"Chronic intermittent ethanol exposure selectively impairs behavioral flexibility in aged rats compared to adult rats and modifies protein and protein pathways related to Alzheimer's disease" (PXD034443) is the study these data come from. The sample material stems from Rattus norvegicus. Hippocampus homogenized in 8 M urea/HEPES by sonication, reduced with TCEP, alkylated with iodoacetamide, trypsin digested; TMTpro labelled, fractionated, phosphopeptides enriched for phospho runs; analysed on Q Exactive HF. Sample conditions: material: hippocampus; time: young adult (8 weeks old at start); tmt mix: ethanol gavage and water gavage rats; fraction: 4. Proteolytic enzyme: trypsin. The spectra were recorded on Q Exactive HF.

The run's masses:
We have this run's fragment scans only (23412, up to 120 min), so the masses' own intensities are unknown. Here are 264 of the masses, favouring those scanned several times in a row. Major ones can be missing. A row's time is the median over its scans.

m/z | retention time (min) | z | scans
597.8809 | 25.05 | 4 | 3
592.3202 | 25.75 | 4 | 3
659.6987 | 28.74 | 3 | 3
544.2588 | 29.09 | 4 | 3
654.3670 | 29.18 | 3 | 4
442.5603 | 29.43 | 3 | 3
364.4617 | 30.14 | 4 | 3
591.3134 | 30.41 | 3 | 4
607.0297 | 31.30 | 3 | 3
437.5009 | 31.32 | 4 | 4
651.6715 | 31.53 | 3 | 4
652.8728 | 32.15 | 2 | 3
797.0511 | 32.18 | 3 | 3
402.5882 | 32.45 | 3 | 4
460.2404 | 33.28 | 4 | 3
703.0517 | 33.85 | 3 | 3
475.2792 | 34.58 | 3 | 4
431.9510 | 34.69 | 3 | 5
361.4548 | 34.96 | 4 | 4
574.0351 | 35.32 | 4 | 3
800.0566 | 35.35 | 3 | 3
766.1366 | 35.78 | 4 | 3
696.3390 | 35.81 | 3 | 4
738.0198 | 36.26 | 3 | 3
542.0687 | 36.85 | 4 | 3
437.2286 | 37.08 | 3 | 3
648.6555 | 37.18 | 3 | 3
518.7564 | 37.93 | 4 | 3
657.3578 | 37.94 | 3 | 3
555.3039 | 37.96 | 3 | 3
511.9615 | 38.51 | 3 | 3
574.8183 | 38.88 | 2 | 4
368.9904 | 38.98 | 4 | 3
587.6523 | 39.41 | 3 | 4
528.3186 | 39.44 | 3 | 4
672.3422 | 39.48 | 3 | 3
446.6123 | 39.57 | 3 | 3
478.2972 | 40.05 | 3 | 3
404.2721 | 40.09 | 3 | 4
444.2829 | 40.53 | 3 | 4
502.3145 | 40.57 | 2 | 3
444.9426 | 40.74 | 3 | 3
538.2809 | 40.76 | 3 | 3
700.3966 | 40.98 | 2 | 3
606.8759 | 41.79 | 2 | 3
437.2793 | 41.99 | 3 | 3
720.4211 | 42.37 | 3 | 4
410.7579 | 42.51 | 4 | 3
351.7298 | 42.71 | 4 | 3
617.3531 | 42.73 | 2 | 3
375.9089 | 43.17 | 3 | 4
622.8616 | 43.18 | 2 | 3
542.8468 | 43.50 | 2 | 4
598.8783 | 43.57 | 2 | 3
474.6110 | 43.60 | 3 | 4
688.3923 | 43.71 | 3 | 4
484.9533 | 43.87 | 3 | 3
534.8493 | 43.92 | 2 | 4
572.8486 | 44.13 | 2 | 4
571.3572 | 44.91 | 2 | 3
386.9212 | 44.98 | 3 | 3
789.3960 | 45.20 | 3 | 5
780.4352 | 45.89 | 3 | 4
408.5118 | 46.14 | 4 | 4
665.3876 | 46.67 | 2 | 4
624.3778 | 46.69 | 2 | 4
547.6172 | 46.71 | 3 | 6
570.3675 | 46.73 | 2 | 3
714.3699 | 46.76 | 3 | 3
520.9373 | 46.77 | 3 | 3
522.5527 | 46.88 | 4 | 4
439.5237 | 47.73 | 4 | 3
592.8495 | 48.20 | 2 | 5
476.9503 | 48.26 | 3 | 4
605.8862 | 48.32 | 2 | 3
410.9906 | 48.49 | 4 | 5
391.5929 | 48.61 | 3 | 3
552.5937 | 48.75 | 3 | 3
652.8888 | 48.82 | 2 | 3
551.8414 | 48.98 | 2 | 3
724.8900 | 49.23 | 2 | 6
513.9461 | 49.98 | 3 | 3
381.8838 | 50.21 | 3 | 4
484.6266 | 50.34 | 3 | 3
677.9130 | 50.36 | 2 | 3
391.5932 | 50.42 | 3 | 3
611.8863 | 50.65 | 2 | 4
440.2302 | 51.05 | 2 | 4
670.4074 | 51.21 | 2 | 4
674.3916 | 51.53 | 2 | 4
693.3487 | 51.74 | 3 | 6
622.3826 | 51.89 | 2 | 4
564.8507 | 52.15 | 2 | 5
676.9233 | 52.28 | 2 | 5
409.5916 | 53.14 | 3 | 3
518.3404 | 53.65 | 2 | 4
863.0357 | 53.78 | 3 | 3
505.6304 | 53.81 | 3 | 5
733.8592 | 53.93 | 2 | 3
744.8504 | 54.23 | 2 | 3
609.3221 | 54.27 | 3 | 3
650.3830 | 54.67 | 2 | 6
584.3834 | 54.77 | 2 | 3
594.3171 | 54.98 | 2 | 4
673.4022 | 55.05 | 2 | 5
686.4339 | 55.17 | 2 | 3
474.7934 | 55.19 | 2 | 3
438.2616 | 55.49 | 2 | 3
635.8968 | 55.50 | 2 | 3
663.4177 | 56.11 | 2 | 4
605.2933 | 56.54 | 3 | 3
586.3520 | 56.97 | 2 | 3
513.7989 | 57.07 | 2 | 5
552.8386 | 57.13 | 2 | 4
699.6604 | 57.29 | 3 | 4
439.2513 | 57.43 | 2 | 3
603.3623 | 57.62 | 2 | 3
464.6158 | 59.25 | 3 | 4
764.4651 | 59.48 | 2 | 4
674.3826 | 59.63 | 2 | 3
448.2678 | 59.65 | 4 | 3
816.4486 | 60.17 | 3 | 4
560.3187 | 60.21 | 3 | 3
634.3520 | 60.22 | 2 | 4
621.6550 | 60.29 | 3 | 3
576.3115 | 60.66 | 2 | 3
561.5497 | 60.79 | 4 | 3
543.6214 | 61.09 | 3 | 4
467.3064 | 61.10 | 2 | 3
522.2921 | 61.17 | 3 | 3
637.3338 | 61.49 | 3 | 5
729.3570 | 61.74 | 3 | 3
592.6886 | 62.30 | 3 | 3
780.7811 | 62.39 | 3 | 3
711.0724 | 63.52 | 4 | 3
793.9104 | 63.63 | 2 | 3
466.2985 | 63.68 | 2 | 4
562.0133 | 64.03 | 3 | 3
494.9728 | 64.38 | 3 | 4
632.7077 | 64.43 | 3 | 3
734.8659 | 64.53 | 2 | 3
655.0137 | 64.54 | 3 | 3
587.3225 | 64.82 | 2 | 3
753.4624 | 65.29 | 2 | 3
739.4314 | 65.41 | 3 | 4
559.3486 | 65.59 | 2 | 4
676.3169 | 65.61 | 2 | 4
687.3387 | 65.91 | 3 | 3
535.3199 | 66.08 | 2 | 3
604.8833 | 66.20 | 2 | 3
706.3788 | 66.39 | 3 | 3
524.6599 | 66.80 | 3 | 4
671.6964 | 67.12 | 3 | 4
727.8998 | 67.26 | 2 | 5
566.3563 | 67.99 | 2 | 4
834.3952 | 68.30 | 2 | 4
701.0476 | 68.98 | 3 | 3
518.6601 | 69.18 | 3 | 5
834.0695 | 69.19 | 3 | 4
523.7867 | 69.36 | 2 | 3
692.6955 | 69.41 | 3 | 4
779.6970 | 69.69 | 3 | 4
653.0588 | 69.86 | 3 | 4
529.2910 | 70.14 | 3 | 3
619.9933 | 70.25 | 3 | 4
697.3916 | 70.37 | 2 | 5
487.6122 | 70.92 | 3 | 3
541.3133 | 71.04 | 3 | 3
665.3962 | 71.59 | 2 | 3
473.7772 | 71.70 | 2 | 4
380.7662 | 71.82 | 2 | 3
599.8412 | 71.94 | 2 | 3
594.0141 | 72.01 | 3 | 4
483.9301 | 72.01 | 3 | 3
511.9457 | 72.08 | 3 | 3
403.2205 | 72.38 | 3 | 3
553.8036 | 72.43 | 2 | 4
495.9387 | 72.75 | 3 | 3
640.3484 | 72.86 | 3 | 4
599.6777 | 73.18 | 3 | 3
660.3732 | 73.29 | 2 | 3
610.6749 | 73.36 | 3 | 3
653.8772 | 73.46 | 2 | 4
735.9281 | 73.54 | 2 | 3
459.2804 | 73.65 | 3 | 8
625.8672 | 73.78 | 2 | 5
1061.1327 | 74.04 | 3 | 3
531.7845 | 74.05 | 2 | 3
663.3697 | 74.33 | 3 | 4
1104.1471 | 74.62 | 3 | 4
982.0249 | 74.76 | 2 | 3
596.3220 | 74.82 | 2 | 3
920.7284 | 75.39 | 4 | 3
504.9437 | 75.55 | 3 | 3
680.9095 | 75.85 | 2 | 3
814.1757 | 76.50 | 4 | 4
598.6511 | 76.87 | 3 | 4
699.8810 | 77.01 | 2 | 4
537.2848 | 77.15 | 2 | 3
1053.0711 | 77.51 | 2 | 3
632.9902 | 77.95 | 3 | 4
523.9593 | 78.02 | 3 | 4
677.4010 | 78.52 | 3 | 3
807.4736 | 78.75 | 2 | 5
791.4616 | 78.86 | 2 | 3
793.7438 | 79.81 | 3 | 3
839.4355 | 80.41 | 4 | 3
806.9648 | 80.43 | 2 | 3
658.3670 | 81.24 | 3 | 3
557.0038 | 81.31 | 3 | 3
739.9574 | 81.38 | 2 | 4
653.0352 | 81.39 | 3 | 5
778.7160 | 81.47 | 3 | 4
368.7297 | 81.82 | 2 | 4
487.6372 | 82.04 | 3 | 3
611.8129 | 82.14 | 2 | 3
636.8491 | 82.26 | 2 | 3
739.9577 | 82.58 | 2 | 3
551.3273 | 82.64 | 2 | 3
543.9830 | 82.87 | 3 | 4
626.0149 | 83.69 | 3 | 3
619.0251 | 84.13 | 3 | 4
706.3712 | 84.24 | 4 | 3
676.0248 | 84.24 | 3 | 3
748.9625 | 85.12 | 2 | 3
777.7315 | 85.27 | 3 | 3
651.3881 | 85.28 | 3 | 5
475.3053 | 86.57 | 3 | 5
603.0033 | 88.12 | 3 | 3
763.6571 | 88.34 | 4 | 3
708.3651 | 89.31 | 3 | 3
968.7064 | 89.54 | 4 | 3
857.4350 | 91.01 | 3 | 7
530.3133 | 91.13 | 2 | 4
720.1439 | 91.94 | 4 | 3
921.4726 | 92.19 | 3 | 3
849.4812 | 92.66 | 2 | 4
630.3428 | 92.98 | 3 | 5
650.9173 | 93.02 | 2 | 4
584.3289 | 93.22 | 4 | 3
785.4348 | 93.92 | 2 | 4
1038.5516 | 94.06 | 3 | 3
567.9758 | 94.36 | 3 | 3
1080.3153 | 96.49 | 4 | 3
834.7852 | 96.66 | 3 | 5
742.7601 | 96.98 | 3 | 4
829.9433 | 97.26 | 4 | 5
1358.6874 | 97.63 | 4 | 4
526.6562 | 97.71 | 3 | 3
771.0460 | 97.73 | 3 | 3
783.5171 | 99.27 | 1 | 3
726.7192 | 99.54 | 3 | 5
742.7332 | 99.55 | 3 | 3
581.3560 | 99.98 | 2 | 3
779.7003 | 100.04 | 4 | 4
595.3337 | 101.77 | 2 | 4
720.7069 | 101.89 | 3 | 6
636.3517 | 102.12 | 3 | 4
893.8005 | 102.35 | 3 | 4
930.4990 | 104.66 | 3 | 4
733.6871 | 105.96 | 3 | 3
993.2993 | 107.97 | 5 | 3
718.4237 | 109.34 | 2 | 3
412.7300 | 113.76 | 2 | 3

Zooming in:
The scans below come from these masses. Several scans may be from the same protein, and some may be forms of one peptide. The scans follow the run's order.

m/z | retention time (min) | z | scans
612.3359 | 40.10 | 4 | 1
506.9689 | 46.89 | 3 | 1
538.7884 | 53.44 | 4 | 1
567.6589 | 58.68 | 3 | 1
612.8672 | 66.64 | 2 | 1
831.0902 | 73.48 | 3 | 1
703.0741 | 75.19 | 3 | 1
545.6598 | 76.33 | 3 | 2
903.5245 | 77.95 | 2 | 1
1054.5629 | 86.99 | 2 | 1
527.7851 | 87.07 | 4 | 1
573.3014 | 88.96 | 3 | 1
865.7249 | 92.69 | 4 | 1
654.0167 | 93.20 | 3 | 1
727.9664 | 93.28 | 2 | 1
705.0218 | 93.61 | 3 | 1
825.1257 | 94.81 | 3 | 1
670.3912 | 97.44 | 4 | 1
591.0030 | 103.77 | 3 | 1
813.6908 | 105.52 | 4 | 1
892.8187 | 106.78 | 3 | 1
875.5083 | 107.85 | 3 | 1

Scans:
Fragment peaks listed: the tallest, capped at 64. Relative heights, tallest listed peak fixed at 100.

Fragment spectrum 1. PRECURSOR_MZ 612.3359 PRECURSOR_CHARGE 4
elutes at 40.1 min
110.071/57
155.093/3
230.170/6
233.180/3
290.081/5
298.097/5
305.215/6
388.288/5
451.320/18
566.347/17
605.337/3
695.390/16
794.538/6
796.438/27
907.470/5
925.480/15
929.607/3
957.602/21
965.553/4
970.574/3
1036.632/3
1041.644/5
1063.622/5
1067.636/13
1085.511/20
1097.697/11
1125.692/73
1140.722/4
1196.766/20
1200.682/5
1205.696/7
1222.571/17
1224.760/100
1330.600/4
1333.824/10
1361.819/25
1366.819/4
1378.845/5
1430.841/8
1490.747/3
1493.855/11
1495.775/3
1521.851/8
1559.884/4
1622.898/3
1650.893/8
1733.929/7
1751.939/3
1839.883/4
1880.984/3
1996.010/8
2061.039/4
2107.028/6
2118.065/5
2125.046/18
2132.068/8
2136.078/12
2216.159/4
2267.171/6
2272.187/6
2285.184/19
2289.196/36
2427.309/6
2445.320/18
Assigned peaks: 110.07 [Imm-H], 290.08 [int. C(cam)E], 298.10 [int. HC(cam)], 305.22 [cleaved tag], 451.32 [y1+], 566.35 [y2+], 695.39 [y3+], 794.54 [b2+], 796.44 [y4+], 907.47 [y5-H2O+], 925.48 [y5+], 929.61 [a3+], 957.60 [b3+], 1085.51 [y6+], 1097.70 [a5+], 1125.69 [b5+], 1196.77 [a6+], 1222.57 [y7+], 1224.76 [b6+], 1333.82 [a7+], 1361.82 [b7+], 1493.86 [a8+], 1521.85 [b8+], 1622.90 [a9+], 1650.89 [b9+], 1733.93 [b10-H2O+], 1751.94 [b10+], 1880.98 [b11+], 1996.01 [b12+]
Hits:
1. (tmtpro)-GK(tmtpro)YPAVHC(cam)ETEDK(tmtpro) - very high, 99%
Protein: Solute carrier family 15 member 2 (Slc15a2, Q63424)

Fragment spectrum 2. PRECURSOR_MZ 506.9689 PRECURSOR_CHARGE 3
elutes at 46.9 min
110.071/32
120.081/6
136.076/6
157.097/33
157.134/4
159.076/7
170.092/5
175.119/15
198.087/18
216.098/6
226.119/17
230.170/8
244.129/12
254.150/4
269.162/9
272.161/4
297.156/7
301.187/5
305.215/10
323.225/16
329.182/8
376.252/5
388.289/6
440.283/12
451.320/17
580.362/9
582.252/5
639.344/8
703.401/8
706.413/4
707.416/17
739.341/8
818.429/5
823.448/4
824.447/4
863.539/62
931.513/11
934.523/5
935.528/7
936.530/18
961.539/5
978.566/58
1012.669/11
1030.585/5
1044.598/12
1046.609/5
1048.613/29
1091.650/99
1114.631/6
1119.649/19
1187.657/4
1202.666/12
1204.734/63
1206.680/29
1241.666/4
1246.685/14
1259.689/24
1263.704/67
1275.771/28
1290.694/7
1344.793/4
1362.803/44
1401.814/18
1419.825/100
Assigned peaks: 157.10 [b2+], 159.08 [int. SA], 175.12 [y1+], 198.09 [int. GSA-H2O], 216.10 [int. GSA], 226.12 [b3-H2O+], 244.13 [b3+], 254.15 [int. SAL-H2O], 272.16 [int. SAL], 297.16 [b4-H2O+], 305.22 [cleaved tag], 329.18 [int. GSAL], 863.54 [y5+], 961.54 [y6-NH3+], 978.57 [y6+], 1091.65 [y7+], 1204.73 [y8+], 1275.77 [y9+], 1344.79 [b11+], 1362.80 [y10+], 1401.81 [y11-H2O+], 1419.83 [y11+]
Hits:
1. VGSALLDAANK(tmtpro)R - very high, 99%
Protein: Cadherin EGF LAG seven-pass G-type receptor 2 (Celsr2, Q9QYP2)

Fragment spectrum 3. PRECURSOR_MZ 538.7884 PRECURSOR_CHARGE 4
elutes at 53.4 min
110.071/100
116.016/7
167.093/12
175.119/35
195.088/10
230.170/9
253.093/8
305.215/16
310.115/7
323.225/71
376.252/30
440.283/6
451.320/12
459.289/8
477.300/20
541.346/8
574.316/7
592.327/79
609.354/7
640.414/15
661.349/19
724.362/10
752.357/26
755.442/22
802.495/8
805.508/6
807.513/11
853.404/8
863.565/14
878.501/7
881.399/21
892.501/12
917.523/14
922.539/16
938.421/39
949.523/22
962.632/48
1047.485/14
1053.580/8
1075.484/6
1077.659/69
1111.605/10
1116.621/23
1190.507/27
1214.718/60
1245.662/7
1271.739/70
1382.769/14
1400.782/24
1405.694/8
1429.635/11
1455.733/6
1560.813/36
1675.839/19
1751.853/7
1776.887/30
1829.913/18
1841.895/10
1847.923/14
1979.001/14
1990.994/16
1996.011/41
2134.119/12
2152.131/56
Assigned peaks: -
Hits: none found

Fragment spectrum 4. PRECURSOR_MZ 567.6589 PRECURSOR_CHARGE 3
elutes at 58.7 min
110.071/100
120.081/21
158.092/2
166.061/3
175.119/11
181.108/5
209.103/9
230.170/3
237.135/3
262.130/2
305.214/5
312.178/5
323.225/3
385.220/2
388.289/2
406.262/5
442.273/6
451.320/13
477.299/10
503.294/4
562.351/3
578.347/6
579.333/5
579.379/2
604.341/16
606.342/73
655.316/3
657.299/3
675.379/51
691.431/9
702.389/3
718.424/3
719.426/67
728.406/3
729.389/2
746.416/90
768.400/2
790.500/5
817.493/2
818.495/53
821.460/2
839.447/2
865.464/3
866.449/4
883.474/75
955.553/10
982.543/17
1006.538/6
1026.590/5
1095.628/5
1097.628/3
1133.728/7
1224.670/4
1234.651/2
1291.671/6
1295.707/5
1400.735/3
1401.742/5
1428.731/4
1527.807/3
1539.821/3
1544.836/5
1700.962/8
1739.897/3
Assigned peaks: 110.07 [Imm-H], 158.09 [y1-NH3+], 175.12 [y1+], 181.11 [int. HA-CO], 209.10 [int. HA], 237.14 [int. VH], 305.21 [cleaved tag], 385.22 [y3-NH3+], 406.26 [b1+], 477.30 [b2+], 503.29 [y4+], 578.35 [a3+], 604.34 [y5+], 606.34 [b3+], 675.38 [y6+], 691.43 [a4+], 719.43 [b4+], 728.41 [y7-H2O+], 729.39 [y7-NH3+], 746.42 [y7+], 790.50 [a5+], 818.50 [b5+], 865.46 [y8-H2O+], 866.45 [y8-NH3+], 883.47 [y8+], 955.55 [b6+], 982.54 [y9+], 1026.59 [b7+], 1095.63 [y10+], 1097.63 [b8+], 1224.67 [y11+], 1295.71 [y12+], 1700.96 [p+]
Hits:
1. (tmtpro)-TAEIVHAATTNLR - very high, 99%
Protein: Dual E2 ubiquitin-conjugating enzyme/E3 ubiquitin-protein ligase BIRC6 (Birc6, A0A0G2JZ53)

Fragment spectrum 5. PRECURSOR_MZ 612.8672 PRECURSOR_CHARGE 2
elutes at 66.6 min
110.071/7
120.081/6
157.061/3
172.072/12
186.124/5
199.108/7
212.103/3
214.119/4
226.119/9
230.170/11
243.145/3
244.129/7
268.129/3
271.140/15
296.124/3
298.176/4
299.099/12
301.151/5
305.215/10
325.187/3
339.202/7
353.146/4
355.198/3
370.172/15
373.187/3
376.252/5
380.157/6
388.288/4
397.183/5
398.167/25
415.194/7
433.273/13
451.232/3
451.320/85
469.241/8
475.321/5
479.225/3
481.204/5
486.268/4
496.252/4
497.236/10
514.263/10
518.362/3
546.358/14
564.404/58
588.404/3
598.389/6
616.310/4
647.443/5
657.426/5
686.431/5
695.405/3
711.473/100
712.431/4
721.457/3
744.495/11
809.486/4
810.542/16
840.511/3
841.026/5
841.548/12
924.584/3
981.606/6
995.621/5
Assigned peaks: 120.08 [Imm-F], 172.07 [int. GN], 186.12 [int. NV-CO], 214.12 [int. NV], 226.12 [b3-H2O+], 244.13 [b3+], 271.14 [int. VGN], 301.15 [b4+], 305.22 [cleaved tag], 397.18 [b5-H2O+], 398.17 [b5-NH3+], 415.19 [b5+], 451.32 [y1+], 486.27 [a6+], 496.25 [b6-H2O+], 497.24 [b6-NH3+], 514.26 [b6+], 564.40 [y2+], 711.47 [y3+], 810.54 [y4+], 924.58 [y5+], 981.61 [y6+]
Hits:
1. SGVGNVFIK(tmtpro) - very high, 99%
Protein: Polyadenylate-binding protein (Pabpc4, G3V9N0)

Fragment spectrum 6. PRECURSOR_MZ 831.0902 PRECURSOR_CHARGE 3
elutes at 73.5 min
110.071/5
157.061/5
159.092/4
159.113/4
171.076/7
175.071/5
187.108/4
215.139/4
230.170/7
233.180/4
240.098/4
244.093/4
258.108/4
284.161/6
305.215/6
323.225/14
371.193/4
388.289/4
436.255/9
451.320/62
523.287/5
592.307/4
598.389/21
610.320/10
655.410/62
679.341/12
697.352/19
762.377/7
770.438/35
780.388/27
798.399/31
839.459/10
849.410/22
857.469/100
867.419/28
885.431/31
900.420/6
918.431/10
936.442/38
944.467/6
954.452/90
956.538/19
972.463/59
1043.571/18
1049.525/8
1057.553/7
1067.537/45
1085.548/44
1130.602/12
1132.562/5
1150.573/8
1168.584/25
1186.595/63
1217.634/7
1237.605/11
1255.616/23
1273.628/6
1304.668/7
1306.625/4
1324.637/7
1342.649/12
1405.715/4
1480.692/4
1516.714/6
Assigned peaks: 157.06 [int. SS-H2O], 159.11 [int. SV-CO], 175.07 [int. SS], 187.11 [int. SV], 215.14 [int. LT], 305.22 [cleaved tag], 436.26 [b1+], 451.32 [y1+], 523.29 [b2+], 592.31 [b3-H2O+], 598.39 [y2+], 610.32 [b3+], 655.41 [y3+], 679.34 [b4-H2O+], 697.35 [b4+], 770.44 [y4+], 780.39 [b5-H2O+], 798.40 [b5+], 839.46 [y5-H2O+], 857.47 [y5+], 867.42 [b6-H2O+], 885.43 [b6+], 944.47 [a7+], 954.45 [b7-H2O+], 956.54 [y6+], 972.46 [b7+], 1043.57 [y7+], 1057.55 [a8+], 1067.54 [b8-H2O+], 1085.55 [b8+], 1130.60 [y8+], 1168.58 [b9-H2O+], 1186.60 [b9+], 1217.63 [y9+], 1255.62 [b10-H2O+], 1273.63 [b10+], 1304.67 [y10+], 1342.65 [b11-H2O+], 1405.72 [y11+], 1516.71 [b13-H2O+]
Hits:
1. (tmtpro)-MSSSTSSLTSSSSVSDGFK(tmtpro) selected as M+1 - very high, 99%
Protein: Protein TANC1 (Tanc1, Q6F6B3)

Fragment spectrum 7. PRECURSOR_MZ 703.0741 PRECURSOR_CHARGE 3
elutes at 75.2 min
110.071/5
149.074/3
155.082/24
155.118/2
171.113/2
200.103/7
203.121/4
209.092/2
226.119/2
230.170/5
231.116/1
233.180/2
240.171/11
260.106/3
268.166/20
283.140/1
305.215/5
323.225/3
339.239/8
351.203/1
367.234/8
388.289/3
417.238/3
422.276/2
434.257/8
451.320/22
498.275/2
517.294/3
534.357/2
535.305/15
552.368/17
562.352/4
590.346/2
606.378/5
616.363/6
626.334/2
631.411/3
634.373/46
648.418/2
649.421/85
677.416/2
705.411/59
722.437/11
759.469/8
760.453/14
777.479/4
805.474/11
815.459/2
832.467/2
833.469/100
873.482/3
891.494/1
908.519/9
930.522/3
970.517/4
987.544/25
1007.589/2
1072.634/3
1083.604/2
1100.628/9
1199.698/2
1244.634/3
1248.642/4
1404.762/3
Assigned peaks: 155.08 [int. PG], 171.11 [int. VA], 200.10 [int. AQ], 203.12 [int. VM-CO], 226.12 [int. QP], 231.12 [int. VM], 260.11 [int. MQ], 268.17 [int. PGL], 283.14 [int. QPG], 305.22 [cleaved tag], 367.23 [int. PGLV], 434.26 [b1+], 451.32 [y1+], 498.28 [int. PGLVM], 517.29 [b2-H2O+], 534.36 [y2-H2O+], 535.31 [b2+], 552.37 [y2+], 606.38 [a3+], 616.36 [b3-H2O+], 626.33 [int. PGLVMQ], 631.41 [y3-H2O+], 634.37 [b3+], 649.42 [y3+], 677.42 [a4+], 705.41 [b4+], 759.47 [y4-H2O+], 760.45 [y4-NH3+], 777.48 [y4+], 805.47 [a5+], 815.46 [b5-H2O+], 833.47 [b5+], 891.49 [y5-NH3+], 908.52 [y5+], 930.52 [b6+], 970.52 [b7-NH3+], 987.54 [b7+], 1007.59 [y6+], 1072.63 [a8+], 1083.60 [b8-NH3+], 1100.63 [b8+], 1199.70 [b9+]
Hits:
1. (tmtpro)-ETVAQPGLVMQPTK(tmtpro) - very high, 99%
Protein: Protein TANC1 (Tanc1, Q6F6B3)

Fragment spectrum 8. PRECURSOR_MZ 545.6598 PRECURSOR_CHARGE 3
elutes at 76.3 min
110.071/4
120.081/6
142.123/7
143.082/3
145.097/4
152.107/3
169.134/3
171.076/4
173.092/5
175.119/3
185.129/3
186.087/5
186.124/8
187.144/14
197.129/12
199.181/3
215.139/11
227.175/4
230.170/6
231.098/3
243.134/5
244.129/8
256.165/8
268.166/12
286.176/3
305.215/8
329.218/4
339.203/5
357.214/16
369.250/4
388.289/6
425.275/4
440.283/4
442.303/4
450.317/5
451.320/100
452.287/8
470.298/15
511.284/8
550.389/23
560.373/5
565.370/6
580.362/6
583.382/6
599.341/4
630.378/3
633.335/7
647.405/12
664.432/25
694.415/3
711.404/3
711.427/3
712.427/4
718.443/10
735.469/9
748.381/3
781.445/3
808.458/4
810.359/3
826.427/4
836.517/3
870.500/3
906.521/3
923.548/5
Assigned peaks: 143.08 [int. AA], 145.10 [int. TA-CO], 173.09 [int. TA], 185.13 [int. AL], 186.09 [int. AN], 187.14 [a2+], 197.13 [b2-H2O+], 199.18 [int. LL-CO], 215.14 [b2+], 227.18 [int. LL], 243.13 [int. LE], 244.13 [int. TAA], 256.17 [int. AAL], 268.17 [b3-H2O+], 286.18 [b3+], 305.22 [cleaved tag], 329.22 [a4+], 339.20 [b4-H2O+], 357.21 [b4+], 369.25 [int. AALL], 442.30 [a5+], 451.32 [y1+], 452.29 [b5-H2O+], 470.30 [b5+], 550.39 [y2+], 565.37 [b6-H2O+], 583.38 [b6+], 647.41 [y3-NH3+], 664.43 [y3+], 694.42 [b7-H2O+], 712.43 [b7+], 718.44 [y4-NH3+], 735.47 [y4+], 781.45 [b8-H2O+], 836.52 [y5+], 906.52 [y6-NH3+], 923.55 [y6+]
Hits:
1. LTAALLESTANVK(tmtpro) - very high, 99%
Protein: Homer protein homolog 1 (Homer1, Q9Z214)

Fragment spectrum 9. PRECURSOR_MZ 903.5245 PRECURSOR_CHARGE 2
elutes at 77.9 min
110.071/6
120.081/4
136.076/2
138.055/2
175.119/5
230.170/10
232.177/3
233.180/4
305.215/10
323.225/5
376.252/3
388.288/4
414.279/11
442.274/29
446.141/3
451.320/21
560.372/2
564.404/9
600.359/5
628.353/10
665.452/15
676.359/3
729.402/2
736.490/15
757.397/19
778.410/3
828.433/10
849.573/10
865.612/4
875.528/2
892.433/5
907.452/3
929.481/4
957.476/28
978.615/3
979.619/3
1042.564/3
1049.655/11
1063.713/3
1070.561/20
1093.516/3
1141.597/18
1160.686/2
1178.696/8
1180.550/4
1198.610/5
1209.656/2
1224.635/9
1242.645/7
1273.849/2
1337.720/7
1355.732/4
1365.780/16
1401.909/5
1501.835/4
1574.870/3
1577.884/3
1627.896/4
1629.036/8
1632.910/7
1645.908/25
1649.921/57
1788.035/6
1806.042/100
Assigned peaks: 110.07 [Imm-H], 305.22 [cleaved tag], 414.28 [a1+], 442.27 [b1+], 451.32 [y1+], 564.40 [y2+], 600.36 [a2+], 628.35 [b2+], 665.45 [y3+], 729.40 [a3+], 736.49 [y4+], 757.40 [b3+], 828.43 [b4+], 849.57 [y5+], 929.48 [a5+], 957.48 [b5+], 978.62 [y6+], 979.62 [y6+ 13C], 1042.56 [a6+], 1049.66 [y7+], 1070.56 [b6+], 1141.60 [b7+], 1160.69 [y8-H2O+], 1178.70 [y8+], 1224.64 [b8-H2O+], 1242.65 [b8+], 1337.72 [b9-H2O+], 1355.73 [b9+], 1806.04 [p+]
Hits:
1. (tmtpro)-HWEAELATLK(tmtpro) - very high, 99%
Protein: Homer protein homolog 1 (Homer1, Q9Z214)

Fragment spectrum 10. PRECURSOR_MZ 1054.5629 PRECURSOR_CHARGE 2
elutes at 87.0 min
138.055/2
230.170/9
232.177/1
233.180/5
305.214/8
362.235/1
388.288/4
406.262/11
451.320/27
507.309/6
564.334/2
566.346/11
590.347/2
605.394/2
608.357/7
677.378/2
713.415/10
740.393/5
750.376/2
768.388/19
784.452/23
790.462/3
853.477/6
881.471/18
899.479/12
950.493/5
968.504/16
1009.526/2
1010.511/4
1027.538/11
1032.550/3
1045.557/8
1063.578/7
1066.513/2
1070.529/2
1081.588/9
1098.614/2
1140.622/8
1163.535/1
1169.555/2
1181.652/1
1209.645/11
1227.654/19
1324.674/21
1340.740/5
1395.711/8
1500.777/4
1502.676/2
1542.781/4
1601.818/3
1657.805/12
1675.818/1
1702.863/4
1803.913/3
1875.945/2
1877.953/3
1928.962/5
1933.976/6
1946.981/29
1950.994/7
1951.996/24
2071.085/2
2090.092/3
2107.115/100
Assigned peaks: 305.21 [cleaved tag], 406.26 [b1+], 451.32 [y1+], 507.31 [b2+], 566.35 [y2+], 590.35 [b3-H2O+], 608.36 [b3+], 713.42 [y3+], 740.39 [a4+], 750.38 [b4-H2O+], 768.39 [b4+], 784.45 [y4+], 853.48 [a5+], 881.47 [b5+], 899.48 [y5+], 950.49 [b6-H2O+], 968.50 [b6+], 1009.53 [y6-H2O+], 1010.51 [y6-NH3+], 1027.54 [y6+], 1045.56 [p-H2O++], 1063.58 [b7-H2O+], 1081.59 [b7+], 1140.62 [y7+], 1181.65 [a8+], 1209.65 [b8+], 1227.65 [y8+], 1324.67 [b9+], 1340.74 [y9+], 1395.71 [b10+], 1500.78 [y10+], 1542.78 [b11+], 1601.82 [y11+], 1657.81 [b12+], 1702.86 [y12+]
Hits:
1. (tmtpro)-TTTC(cam)ISLQDAFDK(tmtpro) - very high, 99%
Protein: WD repeat-containing protein 7 (Wdr7, Q9ERH3)

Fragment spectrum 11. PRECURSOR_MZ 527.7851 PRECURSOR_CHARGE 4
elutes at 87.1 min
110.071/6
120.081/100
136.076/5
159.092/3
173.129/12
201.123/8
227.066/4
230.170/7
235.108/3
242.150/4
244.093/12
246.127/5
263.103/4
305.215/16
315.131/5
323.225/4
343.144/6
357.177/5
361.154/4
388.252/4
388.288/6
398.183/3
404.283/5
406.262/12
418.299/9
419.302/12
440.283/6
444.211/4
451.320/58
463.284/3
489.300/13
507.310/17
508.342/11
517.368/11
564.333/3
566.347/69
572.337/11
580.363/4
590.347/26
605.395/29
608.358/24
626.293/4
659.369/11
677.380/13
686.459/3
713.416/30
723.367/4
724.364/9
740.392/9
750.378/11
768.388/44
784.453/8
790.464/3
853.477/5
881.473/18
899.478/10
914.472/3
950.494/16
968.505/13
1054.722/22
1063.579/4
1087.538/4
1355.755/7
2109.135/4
The same neutral mass as scan 10, in a different charge state and at about the same time. Shared peaks include scan 10's b4+, b5+, b6+, y1+, y2+, y3+, y4+ and y5+.
Assigned peaks: 120.08 [Imm-F], 173.13 [int. IS-CO], 201.12 [int. IS], 235.11 [int. FD-CO], 242.15 [int. LQ], 244.09 [int. QD], 263.10 [int. FD], 305.22 [cleaved tag], 315.13 [int. QDA], 343.14 [int. C(cam)IS-H2O], 357.18 [int. LQD], 361.15 [int. C(cam)IS], 406.26 [b1+], 444.21 [int. SLQD], 451.32 [y1+], 489.30 [b2-H2O+], 507.31 [b2+], 566.35 [y2+], 580.36 [a3+], 590.35 [b3-H2O+], 608.36 [b3+], 713.42 [y3+], 740.39 [a4+], 750.38 [b4-H2O+], 768.39 [b4+], 784.45 [y4+], 853.48 [a5+], 881.47 [b5+], 899.48 [y5+], 950.49 [b6-H2O+], 968.51 [b6+], 1063.58 [b7-H2O+]
Hits:
1. (tmtpro)-TTTC(cam)ISLQDAFDK(tmtpro) - very high, 99%
Protein: WD repeat-containing protein 7 (Wdr7, Q9ERH3)

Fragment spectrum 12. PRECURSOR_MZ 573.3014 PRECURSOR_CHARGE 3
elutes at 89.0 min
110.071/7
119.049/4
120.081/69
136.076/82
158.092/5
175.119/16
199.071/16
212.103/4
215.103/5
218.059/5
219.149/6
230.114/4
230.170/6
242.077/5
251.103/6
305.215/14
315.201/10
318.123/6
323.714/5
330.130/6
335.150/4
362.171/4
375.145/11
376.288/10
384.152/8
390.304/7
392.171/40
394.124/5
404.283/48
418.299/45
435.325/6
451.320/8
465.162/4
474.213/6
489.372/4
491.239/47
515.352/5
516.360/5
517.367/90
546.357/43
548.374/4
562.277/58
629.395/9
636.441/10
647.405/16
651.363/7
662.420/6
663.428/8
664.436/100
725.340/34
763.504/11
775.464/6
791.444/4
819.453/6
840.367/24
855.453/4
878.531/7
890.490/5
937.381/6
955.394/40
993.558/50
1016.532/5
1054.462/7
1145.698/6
Assigned peaks: 120.08 [Imm-F], 136.08 [Imm-Y], 158.09 [y1-NH3+], 175.12 [y1+], 215.10 [int. VD], 218.06 [int. GC(cam)], 305.22 [cleaved tag], 318.12 [y2-NH3+], 330.13 [int. VDD], 335.15 [y2+], 362.17 [int. FVD], 375.15 [y3-NH3+], 376.29 [a1+], 392.17 [y3+], 394.12 [int. DDY], 404.28 [b1+], 465.16 [int. DDYA], 474.21 [y4-NH3+], 489.37 [a2+], 491.24 [y4+], 517.37 [b2+], 562.28 [y5+], 636.44 [a3+], 664.44 [b3+], 725.34 [y6+], 763.50 [b4+], 840.37 [y7+], 878.53 [b5+], 937.38 [y8-H2O+], 955.39 [y8+], 993.56 [b6+], 1054.46 [y9+]
Hits:
1. (tmtpro)-VIFVDDYAVGC(cam)R - very high, 99%
Protein: Dual E2 ubiquitin-conjugating enzyme/E3 ubiquitin-protein ligase BIRC6 (Birc6, A0A0G2JZ53)

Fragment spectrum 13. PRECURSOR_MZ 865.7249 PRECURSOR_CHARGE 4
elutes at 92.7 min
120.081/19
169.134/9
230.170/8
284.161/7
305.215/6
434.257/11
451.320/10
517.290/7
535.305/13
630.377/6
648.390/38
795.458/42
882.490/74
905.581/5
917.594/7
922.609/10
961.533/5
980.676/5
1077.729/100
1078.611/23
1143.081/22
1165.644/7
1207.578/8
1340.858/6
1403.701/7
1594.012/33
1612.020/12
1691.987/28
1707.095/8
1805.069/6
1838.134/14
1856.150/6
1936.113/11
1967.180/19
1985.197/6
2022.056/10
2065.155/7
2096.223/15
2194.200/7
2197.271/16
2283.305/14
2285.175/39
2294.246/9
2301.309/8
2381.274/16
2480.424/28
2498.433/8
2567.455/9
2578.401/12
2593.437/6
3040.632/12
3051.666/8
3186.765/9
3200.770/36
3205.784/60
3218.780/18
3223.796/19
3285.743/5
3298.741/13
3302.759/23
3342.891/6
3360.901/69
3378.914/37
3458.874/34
Assigned peaks: 120.08 [Imm-F], 284.16 [int. SPV], 305.22 [cleaved tag], 434.26 [b1+], 451.32 [y1+], 517.29 [b2-H2O+], 535.31 [b2+], 630.38 [b3-H2O+], 648.39 [b3+], 795.46 [b4+], 882.49 [b5+], 961.53 [b6-H2O+], 980.68 [y3+], 1077.73 [y4+], 1078.61 [b7+], 1165.64 [b8+], 1340.86 [y7-H3PO4+], 1594.01 [y9-H3PO4+], 1691.99 [y9+], 1707.10 [y10-H3PO4+], 1805.07 [y10+], 1838.13 [y11-H3PO4+], 1936.11 [y11+], 1967.18 [y12-H3PO4+], 2022.06 [b15+], 2065.16 [y12+], 2096.22 [y13-H3PO4+], 2194.20 [y13+], 2197.27 [y14-H3PO4+], 2285.18 [b18-H3PO4+], 2480.42 [y17-H3PO4+], 2567.46 [y18-H3PO4+], 2578.40 [y17+]
Hits:
1. (tmtpro)-ETLFSPVSTEEMLPRPPS(ph)PPK(tmtpro)K(tmtpro) - high, 95%
Protein: Solute carrier family 15 member 2 (Slc15a2, Q63424)

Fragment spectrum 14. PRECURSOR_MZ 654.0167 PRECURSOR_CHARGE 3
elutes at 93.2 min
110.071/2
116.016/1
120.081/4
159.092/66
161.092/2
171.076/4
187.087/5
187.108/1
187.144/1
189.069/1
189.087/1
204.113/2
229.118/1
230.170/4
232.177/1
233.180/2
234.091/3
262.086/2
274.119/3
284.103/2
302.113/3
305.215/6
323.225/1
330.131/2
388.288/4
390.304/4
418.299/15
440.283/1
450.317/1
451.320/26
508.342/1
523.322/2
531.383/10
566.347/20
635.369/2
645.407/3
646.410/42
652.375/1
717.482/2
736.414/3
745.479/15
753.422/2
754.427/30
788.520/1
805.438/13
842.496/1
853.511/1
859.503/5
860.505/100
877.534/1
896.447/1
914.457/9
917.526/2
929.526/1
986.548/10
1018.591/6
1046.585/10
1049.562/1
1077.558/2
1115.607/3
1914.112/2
Assigned peaks: 159.09 [Imm-W], 161.09 [int. TS-CO], 171.08 [int. TS-H2O], 189.09 [int. TS], 229.12 [int. LD], 234.09 [int. C(cam)T-CO], 262.09 [int. C(cam)T], 274.12 [int. DW-CO], 302.11 [int. DW], 305.22 [cleaved tag], 330.13 [int. DVD], 390.30 [a1+], 418.30 [b1+], 451.32 [y1+], 531.38 [b2+], 566.35 [y2+], 635.37 [y3-H2O+], 646.41 [b3+], 717.48 [a4+], 736.41 [y4-H2O+], 745.48 [b4+], 754.43 [y4+], 842.50 [b5-H2O+], 860.51 [b5+], 896.45 [y5-H2O+], 914.46 [y5+], 1018.59 [a6+], 1046.59 [b6+]
Hits:
1. (tmtpro)-ILDVDWC(cam)TSDK(tmtpro) - very high, 99%
Protein: WD repeat domain 11 (Wdr11, A0A8I6ACB1)

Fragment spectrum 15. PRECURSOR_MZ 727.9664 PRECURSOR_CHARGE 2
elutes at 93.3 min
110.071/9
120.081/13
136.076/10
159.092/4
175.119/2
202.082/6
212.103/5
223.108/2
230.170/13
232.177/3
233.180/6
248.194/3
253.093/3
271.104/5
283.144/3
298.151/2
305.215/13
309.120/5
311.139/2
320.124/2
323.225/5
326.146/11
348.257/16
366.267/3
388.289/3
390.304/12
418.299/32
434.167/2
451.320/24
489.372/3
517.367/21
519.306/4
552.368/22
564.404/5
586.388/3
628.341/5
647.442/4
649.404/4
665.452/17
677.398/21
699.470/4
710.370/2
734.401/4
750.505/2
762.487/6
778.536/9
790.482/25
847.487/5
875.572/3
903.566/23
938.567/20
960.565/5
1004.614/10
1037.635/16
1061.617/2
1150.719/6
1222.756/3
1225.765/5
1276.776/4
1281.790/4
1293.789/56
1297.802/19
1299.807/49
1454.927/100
Assigned peaks: 305.22 [cleaved tag], 390.30 [a1+], 418.30 [b1+], 451.32 [y1+], 489.37 [a2+], 517.37 [b2+], 552.37 [y2+], 647.44 [y3-H2O+], 649.40 [a3+], 665.45 [y3+], 677.40 [b3+], 762.49 [a4+], 778.54 [y4+], 790.48 [b4+], 875.57 [a5+], 903.57 [b5+], 938.57 [y5+], 1004.61 [b6+], 1037.64 [y6+], 1454.93 [p+]
Hits:
1. (tmtpro)-LVC(cam)LLTK(tmtpro) - very high, 99%
Protein: Protein TANC1 (Tanc1, Q6F6B3)
Likely also present: (tmtpro)-VDQSILTGESVSVIK(tmtpro)/3 at m/z 728.43, with 519.31 [b2+], 564.40 [y2+], 734.40 [b4+], 750.51 [y4+], 847.49 [b5+], 960.57 [b6+], 1061.62 [b7+]

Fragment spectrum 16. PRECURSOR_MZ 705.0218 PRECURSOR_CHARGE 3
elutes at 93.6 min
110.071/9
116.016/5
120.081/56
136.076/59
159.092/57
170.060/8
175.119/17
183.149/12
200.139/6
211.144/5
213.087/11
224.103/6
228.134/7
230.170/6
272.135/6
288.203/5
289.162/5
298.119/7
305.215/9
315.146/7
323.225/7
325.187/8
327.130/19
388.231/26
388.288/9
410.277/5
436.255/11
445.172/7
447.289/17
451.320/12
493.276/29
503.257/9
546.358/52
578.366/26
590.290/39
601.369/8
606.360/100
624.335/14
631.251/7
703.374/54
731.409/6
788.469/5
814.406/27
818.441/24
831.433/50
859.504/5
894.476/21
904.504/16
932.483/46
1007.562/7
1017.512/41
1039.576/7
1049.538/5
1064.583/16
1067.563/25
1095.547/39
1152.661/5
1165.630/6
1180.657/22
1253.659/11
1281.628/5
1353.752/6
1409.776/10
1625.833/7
Assigned peaks: 136.08 [Imm-Y], 159.09 [Imm-W], 175.12 [y1+], 183.15 [int. LP-CO], 211.14 [int. LP], 213.09 [int. PD], 272.14 [y2-NH3+], 289.16 [y2+], 305.22 [cleaved tag], 315.15 [int. WQ], 327.13 [int. PDN], 388.23 [y3+], 436.26 [b1+], 493.28 [b2+], 503.26 [y4+], 578.37 [a3+], 590.29 [y5+], 606.36 [b3+], 703.37 [y6+], 814.41 [y7-NH3+], 818.44 [b5+], 831.43 [y7+], 932.48 [b6+], 1017.51 [y8+], 1095.55 [b7+], 1281.63 [b8+]
Hits:
1. (tmtpro)-MGLPDNYWQLSDVNR selected as M+1 - very high, 99%
Protein: Myotubularin related protein 7 (Mtmr7, A0A8I6GGY0)

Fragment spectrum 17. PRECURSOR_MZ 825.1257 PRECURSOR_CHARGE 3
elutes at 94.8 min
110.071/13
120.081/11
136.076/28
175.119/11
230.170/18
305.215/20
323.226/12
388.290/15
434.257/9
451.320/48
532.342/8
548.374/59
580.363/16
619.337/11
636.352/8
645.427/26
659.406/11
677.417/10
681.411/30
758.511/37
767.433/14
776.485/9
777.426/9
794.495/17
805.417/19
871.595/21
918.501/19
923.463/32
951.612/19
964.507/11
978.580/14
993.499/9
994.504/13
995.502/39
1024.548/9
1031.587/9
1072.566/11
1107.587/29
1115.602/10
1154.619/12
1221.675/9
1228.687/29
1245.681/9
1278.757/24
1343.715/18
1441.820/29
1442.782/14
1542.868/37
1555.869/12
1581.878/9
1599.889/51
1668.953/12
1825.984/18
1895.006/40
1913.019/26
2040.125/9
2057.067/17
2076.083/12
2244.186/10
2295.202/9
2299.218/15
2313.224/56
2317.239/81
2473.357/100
Assigned peaks: 136.08 [Imm-Y], 175.12 [y1+], 305.22 [cleaved tag], 434.26 [b1+], 619.34 [b3+], 777.43 [a4+], 805.42 [b4+], 918.50 [b5+], 1031.59 [b6+], 1115.60 [y6+], 1228.69 [y7+], 1245.68 [b8+], 1343.72 [y8+], 1442.78 [y9+], 1555.87 [y10+], 1668.95 [y11+], 2040.13 [y14+], 2473.36 [p+]
Hits:
1. (tmtpro)-EQGWLLVDLSEEYK(tmtpro)R - very high, 99%
Protein: Myotubularin related protein 7 (Mtmr7, A0A8I6GGY0)

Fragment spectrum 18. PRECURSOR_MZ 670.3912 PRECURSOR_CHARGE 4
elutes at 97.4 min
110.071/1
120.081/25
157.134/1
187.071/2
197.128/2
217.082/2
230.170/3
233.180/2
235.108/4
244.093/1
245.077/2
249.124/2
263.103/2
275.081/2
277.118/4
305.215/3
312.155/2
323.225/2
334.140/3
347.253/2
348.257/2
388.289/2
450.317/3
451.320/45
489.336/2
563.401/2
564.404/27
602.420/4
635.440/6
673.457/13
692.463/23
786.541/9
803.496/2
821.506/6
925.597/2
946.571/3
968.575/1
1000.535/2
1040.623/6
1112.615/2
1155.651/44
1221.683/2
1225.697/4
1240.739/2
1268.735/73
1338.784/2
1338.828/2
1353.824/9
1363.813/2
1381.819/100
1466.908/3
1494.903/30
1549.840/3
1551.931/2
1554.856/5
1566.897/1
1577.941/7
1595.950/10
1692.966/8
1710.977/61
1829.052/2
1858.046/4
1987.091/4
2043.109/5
Assigned peaks: 120.08 [Imm-F], 187.07 [int. EG], 217.08 [int. TD], 235.11 [int. DF-CO], 249.12 [int. FE-CO], 263.10 [int. DF], 277.12 [int. FE], 305.22 [cleaved tag], 334.14 [int. FEG], 451.32 [y1+], 564.40 [y2+], 635.44 [y3+], 692.46 [y4+], 803.50 [y5-H2O+], 821.51 [y5+], 925.60 [b3+], 968.58 [y6+], 1040.62 [b4+], 1155.65 [b5+], 1240.74 [a6+], 1268.74 [b6+], 1353.82 [a7+], 1363.81 [b7-H2O+], 1381.82 [b7+], 1466.91 [a8+], 1494.90 [b8+], 1577.94 [b9-H2O+], 1595.95 [b9+], 1692.97 [b10-H2O+], 1710.98 [b10+], 1858.05 [b11+], 1987.09 [b12+]
Hits:
1. (tmtpro)-TSK(tmtpro)DDLLLTDFEGALK(tmtpro) - very high, 99%
Protein: RAB GTPase activating protein 1 (Rabgap1, D3ZX42)

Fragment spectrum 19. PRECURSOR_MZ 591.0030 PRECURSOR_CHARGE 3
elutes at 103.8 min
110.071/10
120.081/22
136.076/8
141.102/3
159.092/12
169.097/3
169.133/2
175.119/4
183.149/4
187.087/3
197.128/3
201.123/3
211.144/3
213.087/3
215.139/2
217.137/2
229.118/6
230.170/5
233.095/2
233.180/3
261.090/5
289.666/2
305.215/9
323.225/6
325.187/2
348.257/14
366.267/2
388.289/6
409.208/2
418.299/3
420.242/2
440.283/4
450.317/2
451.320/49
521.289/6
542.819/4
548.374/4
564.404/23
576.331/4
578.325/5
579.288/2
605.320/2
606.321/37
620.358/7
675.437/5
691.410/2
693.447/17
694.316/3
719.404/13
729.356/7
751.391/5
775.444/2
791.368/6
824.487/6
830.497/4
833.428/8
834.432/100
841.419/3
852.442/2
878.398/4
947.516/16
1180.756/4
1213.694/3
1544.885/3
Assigned peaks: -
Hits: not identified

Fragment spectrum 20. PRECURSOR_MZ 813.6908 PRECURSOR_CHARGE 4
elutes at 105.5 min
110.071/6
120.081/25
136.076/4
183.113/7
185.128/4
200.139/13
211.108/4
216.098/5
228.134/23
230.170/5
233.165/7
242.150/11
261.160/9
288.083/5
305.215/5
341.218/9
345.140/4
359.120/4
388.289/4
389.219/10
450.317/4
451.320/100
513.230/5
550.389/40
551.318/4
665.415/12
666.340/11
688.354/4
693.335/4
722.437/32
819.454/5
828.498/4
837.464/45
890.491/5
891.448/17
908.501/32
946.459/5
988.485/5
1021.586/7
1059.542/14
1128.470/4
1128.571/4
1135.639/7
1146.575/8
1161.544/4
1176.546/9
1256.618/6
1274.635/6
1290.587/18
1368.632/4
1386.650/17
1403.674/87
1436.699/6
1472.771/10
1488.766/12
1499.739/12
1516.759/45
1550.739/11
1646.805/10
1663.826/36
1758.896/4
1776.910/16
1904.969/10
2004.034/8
Assigned peaks: 110.07 [Imm-H], 120.08 [Imm-F], 185.13 [int. LA], 200.14 [a2+], 211.11 [b2-NH3+], 216.10 [int. SQ], 228.13 [b2+], 233.17 [int. IF-CO], 242.15 [int. LQ], 261.16 [int. IF], 288.08 [int. DGD], 305.22 [cleaved tag], 341.22 [int. LQV], 345.14 [int. SQE], 359.12 [int. ADGD], 389.22 [int. FLQ], 451.32 [y1+], 513.23 [int. PASQE], 550.39 [y2+], 665.42 [y3+], 666.34 [b6+], 693.34 [b13-H2O++], 722.44 [y4+], 819.45 [y5-H2O+], 837.46 [y5+], 890.49 [y6-H2O+], 891.45 [b8+], 908.50 [y6+], 1021.59 [y7+], 1059.54 [b10+], 1128.57 [b11-H2O+], 1135.64 [y8+], 1146.58 [b11+], 1256.62 [b12-H2O+], 1274.64 [b12+], 1386.65 [b13-NH3+], 1403.67 [b13+], 1488.77 [a14+], 1499.74 [b14-NH3+], 1516.76 [b14+], 1646.81 [b15-NH3+], 1663.83 [b15+], 1758.90 [b16-H2O+], 1776.91 [b16+], 1904.97 [b17+], 2004.03 [b18+]
Hits:
1. INGMIHPQPASQEIFLQVLNLADGDVK(tmtpro) - very high, 99%
Protein: Solute carrier family 15 member 2 (Slc15a2, Q63424)

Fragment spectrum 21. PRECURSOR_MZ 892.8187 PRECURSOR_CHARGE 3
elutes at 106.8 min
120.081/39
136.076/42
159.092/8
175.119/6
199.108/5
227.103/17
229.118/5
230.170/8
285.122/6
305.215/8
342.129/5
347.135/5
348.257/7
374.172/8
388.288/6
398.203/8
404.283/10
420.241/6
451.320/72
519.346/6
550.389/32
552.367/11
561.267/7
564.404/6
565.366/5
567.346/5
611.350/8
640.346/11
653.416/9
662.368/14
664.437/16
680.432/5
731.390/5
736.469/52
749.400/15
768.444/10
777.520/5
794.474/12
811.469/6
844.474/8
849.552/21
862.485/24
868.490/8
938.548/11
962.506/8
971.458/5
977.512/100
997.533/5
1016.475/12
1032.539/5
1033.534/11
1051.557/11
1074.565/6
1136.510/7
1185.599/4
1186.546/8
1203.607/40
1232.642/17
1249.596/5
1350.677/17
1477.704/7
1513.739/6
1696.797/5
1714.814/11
Assigned peaks: 120.08 [Imm-F], 136.08 [Imm-Y], 159.09 [Imm-W], 199.11 [int. PE-CO], 227.10 [int. PE], 229.12 [int. ID], 305.22 [cleaved tag], 342.13 [int. DPE], 374.17 [int. PEF], 420.24 [b1+], 451.32 [y1+], 550.39 [y2+], 662.37 [b3+], 731.39 [b4-H2O+], 736.47 [y3+], 749.40 [b4+], 844.47 [b5-H2O+], 849.55 [y4+], 862.49 [b5+], 977.51 [b6+], 1074.57 [b7+], 1185.60 [b8-H2O+], 1203.61 [b8+], 1350.68 [b9+], 1513.74 [b10+], 1696.80 [b12-H2O+], 1714.81 [b12+]
Hits:
1. (tmtpro)-DLESIDPEFYNSLIWVK(tmtpro) - very high, 99%
Protein: E3 ubiquitin-protein ligase (Itch, A0A0G2K9T1)
Likely also present: (tmtpro)-FLVLDEADGLLSQGYSDFINR/3 at m/z 892.80, with 175.12 [y1+], 565.37 [b2+], 664.44 [b3+], 777.52 [b4+], 971.46 [y8+], 1186.55 [y10+]

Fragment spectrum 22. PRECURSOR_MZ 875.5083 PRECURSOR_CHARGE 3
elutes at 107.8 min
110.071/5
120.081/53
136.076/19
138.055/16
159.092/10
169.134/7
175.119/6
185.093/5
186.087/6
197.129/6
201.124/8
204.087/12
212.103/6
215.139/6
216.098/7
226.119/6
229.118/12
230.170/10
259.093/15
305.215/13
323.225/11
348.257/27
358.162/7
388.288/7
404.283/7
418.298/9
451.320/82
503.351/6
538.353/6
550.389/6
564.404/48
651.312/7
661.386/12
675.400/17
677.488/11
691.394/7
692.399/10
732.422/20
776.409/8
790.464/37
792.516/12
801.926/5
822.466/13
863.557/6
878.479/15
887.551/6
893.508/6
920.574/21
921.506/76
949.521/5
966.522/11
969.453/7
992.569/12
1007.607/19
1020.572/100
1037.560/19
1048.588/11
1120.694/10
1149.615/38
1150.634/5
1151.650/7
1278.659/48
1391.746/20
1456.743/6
Assigned peaks: 201.12 [int. VT], 216.10 [int. SGA], 229.12 [int. VE], 259.09 [int. EE], 305.22 [cleaved tag], 358.16 [int. VEE], 404.28 [b1+], 451.32 [y1+], 503.35 [b2+], 564.40 [y2+], 677.49 [y3+], 790.46 [b5+], 792.52 [y4+], 863.56 [y5+], 893.51 [a6+], 920.57 [y6+], 921.51 [b6+], 1007.61 [y7+], 1020.57 [b7+], 1120.69 [y8+], 1149.62 [b8+], 1278.66 [b9+], 1391.75 [b10+]
Hits:
1. (tmtpro)-VVTGEMVEELILSGADIIK(tmtpro) - very high, 99%
Protein: GMP reductase 1 (Gmpr, Q9Z244)

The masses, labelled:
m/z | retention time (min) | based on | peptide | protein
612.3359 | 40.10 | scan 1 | (tmtpro)-GK(tmtpro)YPAVHC(cam)ETEDK(tmtpro) | Slc15a2
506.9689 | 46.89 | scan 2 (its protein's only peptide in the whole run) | VGSALLDAANK(tmtpro)R | Celsr2 (rests on one peptide)
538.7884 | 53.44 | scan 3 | no label | -
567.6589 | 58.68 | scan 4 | (tmtpro)-TAEIVHAATTNLR | Birc6
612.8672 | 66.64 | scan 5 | SGVGNVFIK(tmtpro) | Pabpc4
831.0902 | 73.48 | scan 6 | (tmtpro)-MSSSTSSLTSSSSVSDGFK(tmtpro) selected as M+1 | Tanc1
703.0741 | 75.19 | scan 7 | (tmtpro)-ETVAQPGLVMQPTK(tmtpro) | Tanc1
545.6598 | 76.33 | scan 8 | LTAALLESTANVK(tmtpro) | Homer1
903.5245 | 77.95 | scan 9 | (tmtpro)-HWEAELATLK(tmtpro) | Homer1
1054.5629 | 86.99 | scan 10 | (tmtpro)-TTTC(cam)ISLQDAFDK(tmtpro) | Wdr7
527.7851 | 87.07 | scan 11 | (tmtpro)-TTTC(cam)ISLQDAFDK(tmtpro) | Wdr7
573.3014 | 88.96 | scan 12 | (tmtpro)-VIFVDDYAVGC(cam)R | Birc6
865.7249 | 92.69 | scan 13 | (tmtpro)-ETLFSPVSTEEMLPRPPS(ph)PPK(tmtpro)K(tmtpro) | Slc15a2
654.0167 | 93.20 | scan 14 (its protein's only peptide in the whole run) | (tmtpro)-ILDVDWC(cam)TSDK(tmtpro) | Wdr11 (rests on one peptide)
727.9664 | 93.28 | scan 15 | (tmtpro)-LVC(cam)LLTK(tmtpro) | Tanc1
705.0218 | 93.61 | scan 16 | (tmtpro)-MGLPDNYWQLSDVNR selected as M+1 | Mtmr7
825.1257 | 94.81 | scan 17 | (tmtpro)-EQGWLLVDLSEEYK(tmtpro)R | Mtmr7
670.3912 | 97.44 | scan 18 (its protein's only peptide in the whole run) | (tmtpro)-TSK(tmtpro)DDLLLTDFEGALK(tmtpro) | Rabgap1 (rests on one peptide)
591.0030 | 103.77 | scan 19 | no label | -
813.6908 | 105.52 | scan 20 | INGMIHPQPASQEIFLQVLNLADGDVK(tmtpro) | Slc15a2
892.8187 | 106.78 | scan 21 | (tmtpro)-DLESIDPEFYNSLIWVK(tmtpro) | Itch
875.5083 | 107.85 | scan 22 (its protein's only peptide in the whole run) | (tmtpro)-VVTGEMVEELILSGADIIK(tmtpro) | Gmpr (rests on one peptide)

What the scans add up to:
- Scans 1, 13 and 20: 3 peptides of Solute carrier family 15 member 2 (Slc15a2, Q63424). These scans cover residues 11-32, 401-427 and 554-566 of its 729 residues.
- Scans 4 and 12: 2 peptides of Dual E2 ubiquitin-conjugating enzyme/E3 ubiquitin-protein ligase BIRC6 (Birc6, A0A0G2JZ53). These scans cover residues 186-197 and 4576-4588 of its 4949 residues.
- Scans 6, 7 and 15: 3 peptides of Protein TANC1 (Tanc1, Q6F6B3). These scans cover residues 973-979, 1506-1519 and 1665-1683 of its 1849 residues.
- Scans 8 and 9: 2 peptides of Homer protein homolog 1 (Homer1, Q9Z214). These scans cover residues 194-203 and 209-221 of its 366 residues.
- Scans 16 and 17: 2 peptides of Myotubularin related protein 7 (Mtmr7, A0A8I6GGY0). These scans cover residues 148-177 of its 684 residues.